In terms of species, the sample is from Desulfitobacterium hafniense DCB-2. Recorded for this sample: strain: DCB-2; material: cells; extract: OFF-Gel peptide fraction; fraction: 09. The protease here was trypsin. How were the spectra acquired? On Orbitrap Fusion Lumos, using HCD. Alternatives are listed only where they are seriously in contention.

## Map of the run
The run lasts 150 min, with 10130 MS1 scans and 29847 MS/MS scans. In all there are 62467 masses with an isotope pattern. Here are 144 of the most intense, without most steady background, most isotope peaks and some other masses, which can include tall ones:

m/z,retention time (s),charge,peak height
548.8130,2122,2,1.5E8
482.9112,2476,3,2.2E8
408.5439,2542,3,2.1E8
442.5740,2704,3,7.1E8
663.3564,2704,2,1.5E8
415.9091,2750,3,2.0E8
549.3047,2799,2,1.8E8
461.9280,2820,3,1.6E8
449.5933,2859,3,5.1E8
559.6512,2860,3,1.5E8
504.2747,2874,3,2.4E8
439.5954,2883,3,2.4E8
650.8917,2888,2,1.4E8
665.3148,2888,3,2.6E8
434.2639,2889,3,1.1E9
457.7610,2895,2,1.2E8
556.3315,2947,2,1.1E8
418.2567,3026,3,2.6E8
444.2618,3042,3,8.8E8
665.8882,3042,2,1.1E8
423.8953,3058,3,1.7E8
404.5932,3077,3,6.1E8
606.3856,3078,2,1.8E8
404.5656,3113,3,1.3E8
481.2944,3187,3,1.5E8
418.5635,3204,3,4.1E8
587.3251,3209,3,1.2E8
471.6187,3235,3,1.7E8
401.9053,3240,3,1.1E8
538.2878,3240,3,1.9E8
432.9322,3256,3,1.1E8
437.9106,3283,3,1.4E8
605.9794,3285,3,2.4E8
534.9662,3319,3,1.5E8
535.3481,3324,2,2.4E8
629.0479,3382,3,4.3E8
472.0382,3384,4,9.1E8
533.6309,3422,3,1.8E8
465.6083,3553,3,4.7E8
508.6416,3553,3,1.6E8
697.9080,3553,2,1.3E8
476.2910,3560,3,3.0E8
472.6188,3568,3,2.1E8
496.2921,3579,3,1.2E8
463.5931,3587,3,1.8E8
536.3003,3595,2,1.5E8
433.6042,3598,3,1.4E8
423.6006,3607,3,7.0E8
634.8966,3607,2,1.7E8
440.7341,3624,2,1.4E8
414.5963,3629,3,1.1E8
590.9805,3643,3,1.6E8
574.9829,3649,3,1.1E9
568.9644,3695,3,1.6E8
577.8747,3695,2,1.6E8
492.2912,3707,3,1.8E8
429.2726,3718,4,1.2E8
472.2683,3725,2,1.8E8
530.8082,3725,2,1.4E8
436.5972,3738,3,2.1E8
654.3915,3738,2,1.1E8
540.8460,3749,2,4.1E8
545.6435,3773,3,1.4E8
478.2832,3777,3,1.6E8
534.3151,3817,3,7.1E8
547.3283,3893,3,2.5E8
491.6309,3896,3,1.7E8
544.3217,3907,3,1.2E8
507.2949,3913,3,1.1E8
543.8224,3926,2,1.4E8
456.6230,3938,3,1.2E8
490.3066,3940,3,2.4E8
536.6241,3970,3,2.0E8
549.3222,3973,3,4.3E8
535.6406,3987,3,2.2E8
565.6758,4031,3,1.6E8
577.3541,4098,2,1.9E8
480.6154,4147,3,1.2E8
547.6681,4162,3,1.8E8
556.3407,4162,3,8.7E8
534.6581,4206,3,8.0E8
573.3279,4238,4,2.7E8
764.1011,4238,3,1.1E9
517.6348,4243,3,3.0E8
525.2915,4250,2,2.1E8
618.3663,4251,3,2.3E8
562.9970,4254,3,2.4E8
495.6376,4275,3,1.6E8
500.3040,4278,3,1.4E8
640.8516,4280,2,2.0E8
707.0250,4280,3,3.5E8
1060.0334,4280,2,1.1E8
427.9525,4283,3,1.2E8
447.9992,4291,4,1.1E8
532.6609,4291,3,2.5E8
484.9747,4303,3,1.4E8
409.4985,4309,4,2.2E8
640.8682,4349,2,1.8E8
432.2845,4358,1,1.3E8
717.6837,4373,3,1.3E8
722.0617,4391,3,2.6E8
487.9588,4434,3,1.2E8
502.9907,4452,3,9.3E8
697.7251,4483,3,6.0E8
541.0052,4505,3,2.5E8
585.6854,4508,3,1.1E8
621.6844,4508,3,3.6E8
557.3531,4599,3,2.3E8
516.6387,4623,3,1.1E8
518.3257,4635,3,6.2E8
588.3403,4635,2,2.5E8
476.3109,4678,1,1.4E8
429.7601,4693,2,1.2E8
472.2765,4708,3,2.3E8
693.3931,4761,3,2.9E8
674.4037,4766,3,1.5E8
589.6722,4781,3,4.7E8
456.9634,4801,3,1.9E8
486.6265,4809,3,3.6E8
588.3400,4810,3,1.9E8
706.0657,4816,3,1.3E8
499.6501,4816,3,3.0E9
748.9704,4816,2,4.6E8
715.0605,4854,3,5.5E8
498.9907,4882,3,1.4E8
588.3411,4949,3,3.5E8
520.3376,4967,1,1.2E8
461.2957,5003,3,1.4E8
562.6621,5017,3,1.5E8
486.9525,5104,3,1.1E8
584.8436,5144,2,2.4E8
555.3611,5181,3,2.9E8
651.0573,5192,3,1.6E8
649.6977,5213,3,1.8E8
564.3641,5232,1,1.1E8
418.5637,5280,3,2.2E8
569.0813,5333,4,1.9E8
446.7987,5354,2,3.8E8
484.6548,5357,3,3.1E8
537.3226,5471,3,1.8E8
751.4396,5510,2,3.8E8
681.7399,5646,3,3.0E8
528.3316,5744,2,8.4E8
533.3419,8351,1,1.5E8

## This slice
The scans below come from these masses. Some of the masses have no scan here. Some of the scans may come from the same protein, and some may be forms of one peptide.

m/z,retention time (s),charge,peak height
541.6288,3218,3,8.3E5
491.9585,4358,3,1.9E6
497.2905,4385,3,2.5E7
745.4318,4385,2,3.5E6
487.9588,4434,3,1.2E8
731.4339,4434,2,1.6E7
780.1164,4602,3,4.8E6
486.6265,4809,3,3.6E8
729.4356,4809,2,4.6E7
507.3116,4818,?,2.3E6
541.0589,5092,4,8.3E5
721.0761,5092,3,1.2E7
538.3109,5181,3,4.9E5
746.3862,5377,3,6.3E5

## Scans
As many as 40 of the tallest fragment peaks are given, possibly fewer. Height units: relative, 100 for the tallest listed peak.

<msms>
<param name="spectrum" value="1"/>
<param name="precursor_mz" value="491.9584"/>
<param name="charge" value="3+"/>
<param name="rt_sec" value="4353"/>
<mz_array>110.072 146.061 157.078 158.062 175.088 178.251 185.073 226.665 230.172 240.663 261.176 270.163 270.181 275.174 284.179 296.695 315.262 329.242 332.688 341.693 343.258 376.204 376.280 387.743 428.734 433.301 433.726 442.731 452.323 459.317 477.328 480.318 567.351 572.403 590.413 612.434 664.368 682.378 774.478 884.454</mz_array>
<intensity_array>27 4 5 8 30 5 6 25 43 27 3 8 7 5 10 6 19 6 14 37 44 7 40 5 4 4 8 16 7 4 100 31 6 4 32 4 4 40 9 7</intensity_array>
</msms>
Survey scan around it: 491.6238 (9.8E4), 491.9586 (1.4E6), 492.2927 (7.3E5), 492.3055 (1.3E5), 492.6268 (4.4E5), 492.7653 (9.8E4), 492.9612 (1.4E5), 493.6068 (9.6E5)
Fragment ions: 376.280 -> y1, 477.328 -> y2, 590.413 -> y3, 343.258 -> b1, 480.318 -> b2, 240.663 -> b2^2, 567.351 -> b3, 284.179 -> b3^2, 682.378 -> b4, 341.693 -> b4^2, 884.454 -> b5, 442.731 -> b5^2, 459.317 -> y2-H2O, 572.403 -> y3-H2O, 774.478 -> y4-H2O, 387.743 -> y4-H2O^2, 275.174 -> b3-H2O^2, 664.368 -> b4-H2O, 332.688 -> b4-H2O^2, 433.726 -> b5-H2O^2, 315.262 -> a1, 452.323 -> a2, 110.072 -> imm. H, 230.172 -> whole tag
Best candidate: [+229.1629]-IHSDW[+15.9949]LTK[+229.1629]
How sure: strong, 90%
Not ruled out: nothing close
Source protein: ATP-dependent Clp protease proteolytic subunit 1 (clpP1, Q250C6)

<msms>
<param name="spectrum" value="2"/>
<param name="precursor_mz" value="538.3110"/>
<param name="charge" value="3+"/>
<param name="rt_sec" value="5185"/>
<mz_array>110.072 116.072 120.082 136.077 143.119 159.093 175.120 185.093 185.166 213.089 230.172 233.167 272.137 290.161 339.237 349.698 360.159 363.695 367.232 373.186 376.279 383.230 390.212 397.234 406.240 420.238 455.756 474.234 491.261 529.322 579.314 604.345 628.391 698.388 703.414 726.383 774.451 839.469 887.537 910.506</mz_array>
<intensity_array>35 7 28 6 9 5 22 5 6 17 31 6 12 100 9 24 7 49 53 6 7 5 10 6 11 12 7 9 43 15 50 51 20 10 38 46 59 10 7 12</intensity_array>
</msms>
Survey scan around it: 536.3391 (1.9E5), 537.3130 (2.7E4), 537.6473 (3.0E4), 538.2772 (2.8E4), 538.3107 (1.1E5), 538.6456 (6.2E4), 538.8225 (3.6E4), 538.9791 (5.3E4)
Fragment ions: 175.120 -> y1, 390.212 -> y3, 491.261 -> y4, 604.345 -> y5, 703.414 -> y6, 774.451 -> y7, 887.537 -> y8, 367.232 -> b1, 579.314 -> b3, 290.161 -> b3^2, 726.383 -> b4, 363.695 -> b4^2, 839.469 -> b5, 420.238 -> b5^2, 910.506 -> b6, 455.756 -> b6^2, 272.137 -> y2-NH3, 373.186 -> y3-NH3, 474.234 -> y4-NH3, 339.237 -> a1, 698.388 -> a4, 185.093 -> PD-CO internal, 213.089 -> PD internal, 360.159 -> PDF internal, 110.072 -> imm. H, 120.082 -> imm. F, 230.172 -> whole tag
Best candidate: [+229.1629]-HPDFIAVITTNR
How sure: very strong, 99%
Not ruled out: nothing close
Source protein: ATPase associated with various cellular activities AAA_5 (Dhaf_1790, B8FQE6)

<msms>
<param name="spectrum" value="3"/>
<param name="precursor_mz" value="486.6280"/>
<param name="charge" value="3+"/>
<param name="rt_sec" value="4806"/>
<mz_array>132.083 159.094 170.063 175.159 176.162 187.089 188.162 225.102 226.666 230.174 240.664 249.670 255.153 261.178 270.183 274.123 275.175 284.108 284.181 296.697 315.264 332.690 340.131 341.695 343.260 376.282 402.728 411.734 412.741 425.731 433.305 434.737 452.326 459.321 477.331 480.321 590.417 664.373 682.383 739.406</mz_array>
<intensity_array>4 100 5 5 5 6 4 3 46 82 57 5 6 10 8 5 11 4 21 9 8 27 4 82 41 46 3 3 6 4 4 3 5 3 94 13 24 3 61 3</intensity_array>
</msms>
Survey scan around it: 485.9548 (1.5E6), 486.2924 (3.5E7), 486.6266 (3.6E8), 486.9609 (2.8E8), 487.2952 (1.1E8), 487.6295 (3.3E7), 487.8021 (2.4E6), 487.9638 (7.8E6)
Compared with scan 1, this peptide measures about 15.99 Da lighter. The peaks in common include scan 1's b2, b2^2, b3^2, b4, b4^2, y1, y2 and y3. Moved by the same mass, divided by the ion's charge: that scan's b5^2 to 434.737.
Fragment ions: 376.282 -> y1, 477.331 -> y2, 590.417 -> y3, 343.260 -> b1, 480.321 -> b2, 240.664 -> b2^2, 284.181 -> b3^2, 682.383 -> b4, 341.695 -> b4^2, 434.737 -> b5^2, 459.321 -> y2-H2O, 275.175 -> b3-H2O^2, 664.373 -> b4-H2O, 332.690 -> b4-H2O^2, 425.731 -> b5-H2O^2, 315.264 -> a1, 452.326 -> a2, 225.102 -> HS internal, 340.131 -> HSD internal, 159.094 -> imm. W, 230.174 -> whole tag
Best candidate: [+229.1629]-IHSDWLTK[+229.1629]
How sure: very strong, 99%
Not ruled out: nothing close
Source protein: ATP-dependent Clp protease proteolytic subunit 1 (clpP1, Q250C6)

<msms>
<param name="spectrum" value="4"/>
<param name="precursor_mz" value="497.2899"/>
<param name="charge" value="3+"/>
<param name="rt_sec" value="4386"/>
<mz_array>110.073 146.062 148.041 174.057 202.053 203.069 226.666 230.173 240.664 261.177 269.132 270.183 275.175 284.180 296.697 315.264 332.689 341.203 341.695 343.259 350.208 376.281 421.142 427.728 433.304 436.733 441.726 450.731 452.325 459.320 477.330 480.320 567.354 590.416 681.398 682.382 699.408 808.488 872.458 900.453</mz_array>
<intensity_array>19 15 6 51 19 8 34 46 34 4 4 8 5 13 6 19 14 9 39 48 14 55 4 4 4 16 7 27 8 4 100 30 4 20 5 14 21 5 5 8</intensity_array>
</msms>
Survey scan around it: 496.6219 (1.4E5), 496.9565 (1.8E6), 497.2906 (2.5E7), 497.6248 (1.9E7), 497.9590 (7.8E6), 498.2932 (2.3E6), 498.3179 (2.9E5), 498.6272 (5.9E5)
Relative to scan 3, the neutral mass is about 31.99 Da heavier. The peaks in common include scan 3's b2, b2^2, b3^2, b4, b4^2, y1, y2 and y3. Shifted by that mass, divided by the ion's charge: scan 3's b5^2 to 450.731.
Fragment ions: 376.281 -> y1, 477.330 -> y2, 590.416 -> y3, 808.488 -> y4, 343.259 -> b1, 480.320 -> b2, 240.664 -> b2^2, 567.354 -> b3, 284.180 -> b3^2, 682.382 -> b4, 341.695 -> b4^2, 900.453 -> b5, 450.731 -> b5^2, 459.320 -> y2-H2O, 275.175 -> b3-H2O^2, 332.689 -> b4-H2O^2, 441.726 -> b5-H2O^2, 315.264 -> a1, 452.325 -> a2, 872.458 -> a5, 203.069 -> SD internal, 421.142 -> SDW[+31.9898] internal, 110.073 -> imm. H, 230.173 -> whole tag
Best candidate: [+229.1629]-IHSDW[+31.9898]LTK[+229.1629]
How sure: strong, 90%
Not ruled out: nothing close
Source protein: ATP-dependent Clp protease proteolytic subunit 1 (clpP1, Q250C6)

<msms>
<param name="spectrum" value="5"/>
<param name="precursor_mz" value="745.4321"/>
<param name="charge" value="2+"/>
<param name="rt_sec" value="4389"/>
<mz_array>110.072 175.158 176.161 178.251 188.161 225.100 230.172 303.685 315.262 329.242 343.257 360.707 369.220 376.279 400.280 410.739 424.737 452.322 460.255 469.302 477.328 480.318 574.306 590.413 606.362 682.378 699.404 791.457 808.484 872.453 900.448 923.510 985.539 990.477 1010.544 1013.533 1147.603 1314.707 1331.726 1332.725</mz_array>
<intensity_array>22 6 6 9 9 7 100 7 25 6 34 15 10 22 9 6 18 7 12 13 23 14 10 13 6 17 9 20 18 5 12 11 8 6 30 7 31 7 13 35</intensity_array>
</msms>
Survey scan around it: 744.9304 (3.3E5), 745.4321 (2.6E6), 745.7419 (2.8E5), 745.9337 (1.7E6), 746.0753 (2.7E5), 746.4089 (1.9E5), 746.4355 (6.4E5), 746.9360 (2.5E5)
Same neutral mass as scan 4, at another charge and at about the same time. Shared peaks include scan 4's b1, b2, b4, b5, y1, y2, y3 and y4.
Fragment ions: 376.279 -> y1, 477.328 -> y2, 590.413 -> y3, 808.484 -> y4, 923.510 -> y5, 1010.544 -> y6, 1147.603 -> y7, 574.306 -> y7^2, 343.257 -> b1, 480.318 -> b2, 682.378 -> b4, 900.448 -> b5, 1013.533 -> b6, 791.457 -> y4-NH3, 315.262 -> a1, 452.322 -> a2, 872.453 -> a5, 985.539 -> a6, 225.100 -> HS internal, 110.072 -> imm. H, 230.172 -> whole tag
Best candidate: [+229.1629]-IHSDW[+31.9898]LTK[+229.1629]
How sure: strong, 90%
Not ruled out: nothing close
Source protein: ATP-dependent Clp protease proteolytic subunit 1 (clpP1, Q250C6)

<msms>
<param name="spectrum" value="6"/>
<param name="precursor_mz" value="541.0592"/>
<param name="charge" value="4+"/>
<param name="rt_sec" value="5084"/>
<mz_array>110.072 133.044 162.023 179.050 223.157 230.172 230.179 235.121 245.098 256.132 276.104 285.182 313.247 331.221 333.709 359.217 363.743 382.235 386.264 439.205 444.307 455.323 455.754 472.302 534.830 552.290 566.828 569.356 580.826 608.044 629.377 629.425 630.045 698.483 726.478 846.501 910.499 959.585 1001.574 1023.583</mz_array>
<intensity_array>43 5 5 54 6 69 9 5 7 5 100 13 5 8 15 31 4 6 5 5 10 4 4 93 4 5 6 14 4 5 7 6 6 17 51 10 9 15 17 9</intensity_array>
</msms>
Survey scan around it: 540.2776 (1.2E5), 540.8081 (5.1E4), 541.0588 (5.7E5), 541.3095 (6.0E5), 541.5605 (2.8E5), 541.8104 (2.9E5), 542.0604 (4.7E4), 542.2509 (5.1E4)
Fragment ions: 179.050 -> y1, 276.104 -> y2, 1001.574 -> y7, 359.217 -> b1, 472.302 -> b2, 569.356 -> b3, 910.499 -> b6, 1023.583 -> b7, 580.826 -> b8^2, 629.377 -> b13^3, 846.501 -> b6-CH4SO, 959.585 -> b7-CH4SO, 331.221 -> a1, 444.307 -> a2, 235.121 -> HP internal, 245.098 -> PM[+15.9949] internal, 256.132 -> PGT internal, 439.205 -> PPPM[+15.9949] internal, 455.323 -> K[+229.1629]P internal, 552.290 -> PPPM[+15.9949]L internal, 629.425 -> GTLK[+229.1629] internal, 726.478 -> PGTLK[+229.1629] internal, 110.072 -> imm. H, 133.044 -> imm. C(cam), 230.172 -> whole tag
Best candidate: [+229.1629]-ELPPPM[+15.9949]LHPGTLK[+229.1629]PC[+57.0215]
How sure: strong, 90%
Not ruled out: nothing close
Source protein: tryptophan synthase (Dhaf_0861, B8FX38)

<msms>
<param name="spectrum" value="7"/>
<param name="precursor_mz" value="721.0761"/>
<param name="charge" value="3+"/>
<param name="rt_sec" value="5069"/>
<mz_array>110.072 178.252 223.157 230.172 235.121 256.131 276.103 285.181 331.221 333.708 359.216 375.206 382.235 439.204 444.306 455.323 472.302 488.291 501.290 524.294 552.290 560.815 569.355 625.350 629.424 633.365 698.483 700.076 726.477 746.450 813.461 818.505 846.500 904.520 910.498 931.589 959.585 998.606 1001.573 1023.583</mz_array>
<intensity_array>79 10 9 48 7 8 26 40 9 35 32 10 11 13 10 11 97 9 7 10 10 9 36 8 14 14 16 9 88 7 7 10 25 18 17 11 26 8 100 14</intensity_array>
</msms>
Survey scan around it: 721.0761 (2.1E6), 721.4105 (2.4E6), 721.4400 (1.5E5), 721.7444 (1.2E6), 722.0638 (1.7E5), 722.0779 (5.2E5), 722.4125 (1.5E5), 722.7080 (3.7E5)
The same neutral mass as scan 6, at another charge and at about the same time. The peaks in common include that scan's b1, b2, b3, b6, b7, y2 and y7.
Fragment ions: 276.103 -> y2, 633.365 -> y3, 746.450 -> y4, 904.520 -> y6, 1001.573 -> y7, 501.290 -> y7^2, 359.216 -> b1, 472.302 -> b2, 569.355 -> b3, 910.498 -> b6, 1023.583 -> b7, 560.815 -> y8-H2O^2, 846.500 -> b6-CH4SO, 959.585 -> b7-CH4SO, 331.221 -> a1, 444.306 -> a2, 235.121 -> HP internal, 256.131 -> PGT internal, 439.204 -> PPPM[+15.9949] internal, 455.323 -> K[+229.1629]P internal, 552.290 -> PPPM[+15.9949]L internal, 629.424 -> GTLK[+229.1629] internal, 726.477 -> PGTLK[+229.1629] internal, 110.072 -> imm. H, 230.172 -> whole tag
Best candidate: [+229.1629]-ELPPPM[+15.9949]LHPGTLK[+229.1629]PC[+57.0215]
How sure: strong, 95%
Not ruled out: nothing close
Source protein: tryptophan synthase (Dhaf_0861, B8FX38)

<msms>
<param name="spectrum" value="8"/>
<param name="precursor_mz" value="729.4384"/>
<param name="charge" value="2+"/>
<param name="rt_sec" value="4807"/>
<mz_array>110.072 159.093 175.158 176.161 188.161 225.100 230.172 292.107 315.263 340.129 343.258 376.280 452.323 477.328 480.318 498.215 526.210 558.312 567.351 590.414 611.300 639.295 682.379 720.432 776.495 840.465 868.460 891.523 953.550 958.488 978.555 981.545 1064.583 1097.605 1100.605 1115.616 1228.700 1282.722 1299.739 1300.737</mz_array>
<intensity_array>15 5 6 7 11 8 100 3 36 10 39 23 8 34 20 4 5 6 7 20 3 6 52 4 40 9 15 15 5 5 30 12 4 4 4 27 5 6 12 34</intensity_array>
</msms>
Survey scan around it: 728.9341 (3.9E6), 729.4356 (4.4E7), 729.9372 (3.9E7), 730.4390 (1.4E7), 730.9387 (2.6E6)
The same neutral mass as scan 3, in a different charge state and at about the same time. The peaks in common include that scan's b1, b2, b4, y1, y2 and y3.
Fragment ions: 376.280 -> y1, 477.328 -> y2, 590.414 -> y3, 776.495 -> y4, 891.523 -> y5, 978.555 -> y6, 1115.616 -> y7, 558.312 -> y7^2, 343.258 -> b1, 480.318 -> b2, 567.351 -> b3, 682.379 -> b4, 868.460 -> b5, 981.545 -> b6, 1097.605 -> y7-H2O, 1064.583 -> b7-H2O, 315.263 -> a1, 452.323 -> a2, 840.465 -> a5, 953.550 -> a6, 720.432 -> prec-H2O^2, 225.100 -> HS internal, 340.129 -> HSD internal, 526.210 -> HSDW internal, 110.072 -> imm. H, 159.093 -> imm. W, 230.172 -> whole tag
Best candidate: [+229.1629]-IHSDWLTK[+229.1629]
How sure: very strong, 99%
Not ruled out: nothing close
Source protein: ATP-dependent Clp protease proteolytic subunit 1 (clpP1, Q250C6)

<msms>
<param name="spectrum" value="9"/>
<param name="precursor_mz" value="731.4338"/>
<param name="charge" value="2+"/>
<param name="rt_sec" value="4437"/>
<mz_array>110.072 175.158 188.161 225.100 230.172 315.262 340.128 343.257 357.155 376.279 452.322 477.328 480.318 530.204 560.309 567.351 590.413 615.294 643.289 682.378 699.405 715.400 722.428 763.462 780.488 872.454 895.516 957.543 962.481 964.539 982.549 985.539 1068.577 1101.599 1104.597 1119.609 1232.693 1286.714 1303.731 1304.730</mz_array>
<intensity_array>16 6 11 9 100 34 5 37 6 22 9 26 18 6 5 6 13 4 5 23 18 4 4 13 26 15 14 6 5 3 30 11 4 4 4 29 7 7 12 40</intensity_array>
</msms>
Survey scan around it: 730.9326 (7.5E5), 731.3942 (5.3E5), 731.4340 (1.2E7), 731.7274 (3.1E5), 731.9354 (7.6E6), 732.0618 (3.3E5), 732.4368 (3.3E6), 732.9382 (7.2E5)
Compared with scan 8, this peptide measures about 3.99 Da heavier. Shared peaks include that scan's b1, b2, b3, b4, y1, y2 and y3. Shifted by that mass: scan 8's b5 to 872.454, b6 to 985.539, y4 to 780.488, y5 to 895.516, y6 to 982.549.
Fragment ions: 376.279 -> y1, 477.328 -> y2, 590.413 -> y3, 780.488 -> y4, 895.516 -> y5, 982.549 -> y6, 1119.609 -> y7, 560.309 -> y7^2, 343.257 -> b1, 480.318 -> b2, 567.351 -> b3, 682.378 -> b4, 872.454 -> b5, 985.539 -> b6, 763.462 -> y4-NH3, 964.539 -> y6-H2O, 1101.599 -> y7-H2O, 1068.577 -> b7-H2O, 315.262 -> a1, 452.322 -> a2, 957.543 -> a6, 722.428 -> prec-H2O^2, 225.100 -> HS internal, 340.128 -> HSD internal, 530.204 -> HSDW[+3.9949] internal, 110.072 -> imm. H, 230.172 -> whole tag
Best candidate: [+229.1629]-IHSDW[+3.9949]LTK[+229.1629]
How sure: strong, 90%
Not ruled out: nothing close
Source protein: ATP-dependent Clp protease proteolytic subunit 1 (clpP1, Q250C6)

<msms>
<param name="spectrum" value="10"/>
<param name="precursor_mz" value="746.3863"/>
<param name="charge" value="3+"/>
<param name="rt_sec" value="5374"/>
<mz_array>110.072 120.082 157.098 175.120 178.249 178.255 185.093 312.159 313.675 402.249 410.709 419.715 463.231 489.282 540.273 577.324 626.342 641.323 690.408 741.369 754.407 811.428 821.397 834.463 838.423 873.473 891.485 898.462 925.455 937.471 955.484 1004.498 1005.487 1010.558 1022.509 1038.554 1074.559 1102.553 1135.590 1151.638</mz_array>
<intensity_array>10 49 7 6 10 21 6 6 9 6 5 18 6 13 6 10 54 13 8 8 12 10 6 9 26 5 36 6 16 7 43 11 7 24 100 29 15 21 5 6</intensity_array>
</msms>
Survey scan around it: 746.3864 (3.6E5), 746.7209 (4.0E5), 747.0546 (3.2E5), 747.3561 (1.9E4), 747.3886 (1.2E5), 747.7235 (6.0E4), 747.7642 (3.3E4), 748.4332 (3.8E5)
Fragment ions: 175.120 -> y1, 402.249 -> y4, 489.282 -> y5, 626.342 -> y6, 313.675 -> y6^2, 741.369 -> y7, 838.423 -> y8, 419.715 -> y8^2, 925.455 -> y9, 463.231 -> y9^2, 1022.509 -> y10, 1135.590 -> y11, 540.273 -> b2, 641.323 -> b3, 754.407 -> b4, 811.428 -> b5, 898.462 -> b6, 955.484 -> b7, 1102.553 -> b8, 821.397 -> y8-NH3, 410.709 -> y8-H2O^2, 1004.498 -> y10-H2O, 1005.487 -> y10-NH3, 577.324 -> b3-CH4SO, 690.408 -> b4-CH4SO, 834.463 -> b6-CH4SO, 891.485 -> b7-CH4SO, 937.471 -> b7-H2O, 1038.554 -> b8-CH4SO, 1151.638 -> b9-CH4SO, 1074.559 -> a8, 157.098 -> PS-CO internal, 185.093 -> PS internal, 110.072 -> imm. H, 120.082 -> imm. F
Best candidate: [+229.1629]-M[+15.9949]YTLGSGFIPSPN[+0.9840]HSGGLR
How sure: very strong, 99%
Not ruled out: nothing close
Source protein: tryptophan synthase (Dhaf_0861, B8FX38)

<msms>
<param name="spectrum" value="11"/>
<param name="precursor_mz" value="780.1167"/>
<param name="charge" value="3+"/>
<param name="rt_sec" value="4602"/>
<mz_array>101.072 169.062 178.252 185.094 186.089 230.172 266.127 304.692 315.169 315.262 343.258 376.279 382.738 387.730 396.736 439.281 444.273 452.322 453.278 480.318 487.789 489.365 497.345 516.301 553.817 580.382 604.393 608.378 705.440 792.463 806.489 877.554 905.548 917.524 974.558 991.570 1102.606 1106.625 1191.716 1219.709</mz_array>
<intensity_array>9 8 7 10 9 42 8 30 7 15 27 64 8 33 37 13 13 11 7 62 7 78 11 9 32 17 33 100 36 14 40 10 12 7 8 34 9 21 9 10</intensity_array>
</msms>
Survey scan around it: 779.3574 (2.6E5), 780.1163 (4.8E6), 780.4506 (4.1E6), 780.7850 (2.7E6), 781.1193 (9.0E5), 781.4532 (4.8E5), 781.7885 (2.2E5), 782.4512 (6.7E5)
Fragment ions: 376.279 -> y1, 489.365 -> y2, 604.393 -> y3, 705.440 -> y4, 806.489 -> y5, 991.570 -> y7, 343.258 -> b1, 480.318 -> b2, 608.378 -> b3, 304.692 -> b3^2, 792.463 -> b5, 396.736 -> b5^2, 905.548 -> b6, 453.278 -> b6^2, 1106.625 -> b9, 553.817 -> b9^2, 1219.709 -> b10, 917.524 -> y6-NH3, 1102.606 -> y8-NH3, 387.730 -> b5-H2O^2, 444.273 -> b6-H2O^2, 487.789 -> b7-H2O^2, 516.301 -> b8-H2O^2, 315.262 -> a1, 452.322 -> a2, 580.382 -> a3, 877.554 -> a6, 1191.716 -> a10, 185.094 -> PS internal, 186.089 -> QG internal, 266.127 -> HQ internal, 315.169 -> ISGG internal, 101.072 -> imm. Q, 230.172 -> whole tag
Best candidate: [+229.1629]-IHQPSISGGLQGQTTDIK[+229.1629]
How sure: very strong, 99%
Not ruled out: nothing close
Source protein: ATP-dependent Clp protease proteolytic subunit 1 (clpP1, Q250C6)

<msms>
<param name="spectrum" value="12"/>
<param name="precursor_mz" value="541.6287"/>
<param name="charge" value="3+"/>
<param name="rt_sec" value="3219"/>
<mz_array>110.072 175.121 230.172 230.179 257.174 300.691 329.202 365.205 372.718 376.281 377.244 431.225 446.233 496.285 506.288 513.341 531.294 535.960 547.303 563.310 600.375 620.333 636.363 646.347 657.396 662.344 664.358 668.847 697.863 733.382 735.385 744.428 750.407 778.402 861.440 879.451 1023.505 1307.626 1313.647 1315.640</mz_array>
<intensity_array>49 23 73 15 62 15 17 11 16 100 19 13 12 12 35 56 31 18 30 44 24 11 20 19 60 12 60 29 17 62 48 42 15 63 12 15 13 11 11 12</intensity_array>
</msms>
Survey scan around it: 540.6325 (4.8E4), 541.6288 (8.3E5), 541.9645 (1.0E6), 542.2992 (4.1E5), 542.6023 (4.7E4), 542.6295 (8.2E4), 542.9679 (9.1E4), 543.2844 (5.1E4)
Fragment ions: 376.281 -> y1, 513.341 -> y2, 257.174 -> y2^2, 600.375 -> y3, 300.691 -> y3^2, 657.396 -> y4, 329.202 -> y4^2, 744.428 -> y5, 372.718 -> y5^2, 377.244 -> b1, 506.288 -> b2, 563.310 -> b3, 664.358 -> b4, 778.402 -> b5, 879.451 -> b6, 1023.505 -> b8, 646.347 -> b4-H2O, 861.440 -> b6-H2O, 636.363 -> a4, 750.407 -> a5, 110.072 -> imm. H, 230.172 -> whole tag
Best candidate: [+229.1629]-FEGTNTSGSHK[+229.1629]
How sure: very strong, 99%
Not ruled out: nothing close
Source protein: tryptophan synthase (Dhaf_0861, B8FX38)

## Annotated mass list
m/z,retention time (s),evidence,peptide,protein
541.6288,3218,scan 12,[+229.1629]-FEGTNTSGSHK[+229.1629],tryptophan synthase (B8FX38)
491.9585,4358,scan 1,[+229.1629]-IHSDW[+15.9949]LTK[+229.1629],clpP1
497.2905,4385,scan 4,[+229.1629]-IHSDW[+31.9898]LTK[+229.1629],clpP1
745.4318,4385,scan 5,[+229.1629]-IHSDW[+31.9898]LTK[+229.1629],clpP1
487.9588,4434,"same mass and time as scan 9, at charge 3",[+229.1629]-IHSDW[+3.9949]LTK[+229.1629],clpP1
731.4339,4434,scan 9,[+229.1629]-IHSDW[+3.9949]LTK[+229.1629],clpP1
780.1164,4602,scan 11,[+229.1629]-IHQPSISGGLQGQTTDIK[+229.1629],clpP1
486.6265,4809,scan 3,[+229.1629]-IHSDWLTK[+229.1629],clpP1
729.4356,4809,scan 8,[+229.1629]-IHSDWLTK[+229.1629],clpP1
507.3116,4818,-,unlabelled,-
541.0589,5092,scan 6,[+229.1629]-ELPPPM[+15.9949]LHPGTLK[+229.1629]PC[+57.0215],tryptophan synthase (B8FX38)
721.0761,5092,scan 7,[+229.1629]-ELPPPM[+15.9949]LHPGTLK[+229.1629]PC[+57.0215],tryptophan synthase (B8FX38)
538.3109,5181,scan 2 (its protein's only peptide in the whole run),[+229.1629]-HPDFIAVITTNR,ATPase associated with various cellular activities AAA_5 (B8FQE6) (rests on one peptide)
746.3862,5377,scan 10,[+229.1629]-M[+15.9949]YTLGSGFIPSPN[+0.9840]HSGGLR,tryptophan synthase (B8FX38)

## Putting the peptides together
- Scans 1, 3, 4, 5, 8, 9 and 11: 2 peptides of ATP-dependent Clp protease proteolytic subunit 1 (clpP1, Q250C6). These scans cover residues 123-148 of its 193 residues.
- Scans 6, 7, 10 and 12: 3 peptides of tryptophan synthase (Dhaf_0861, B8FX38). These scans cover residues 28-42, 105-115 and 324-342 of its 455 residues.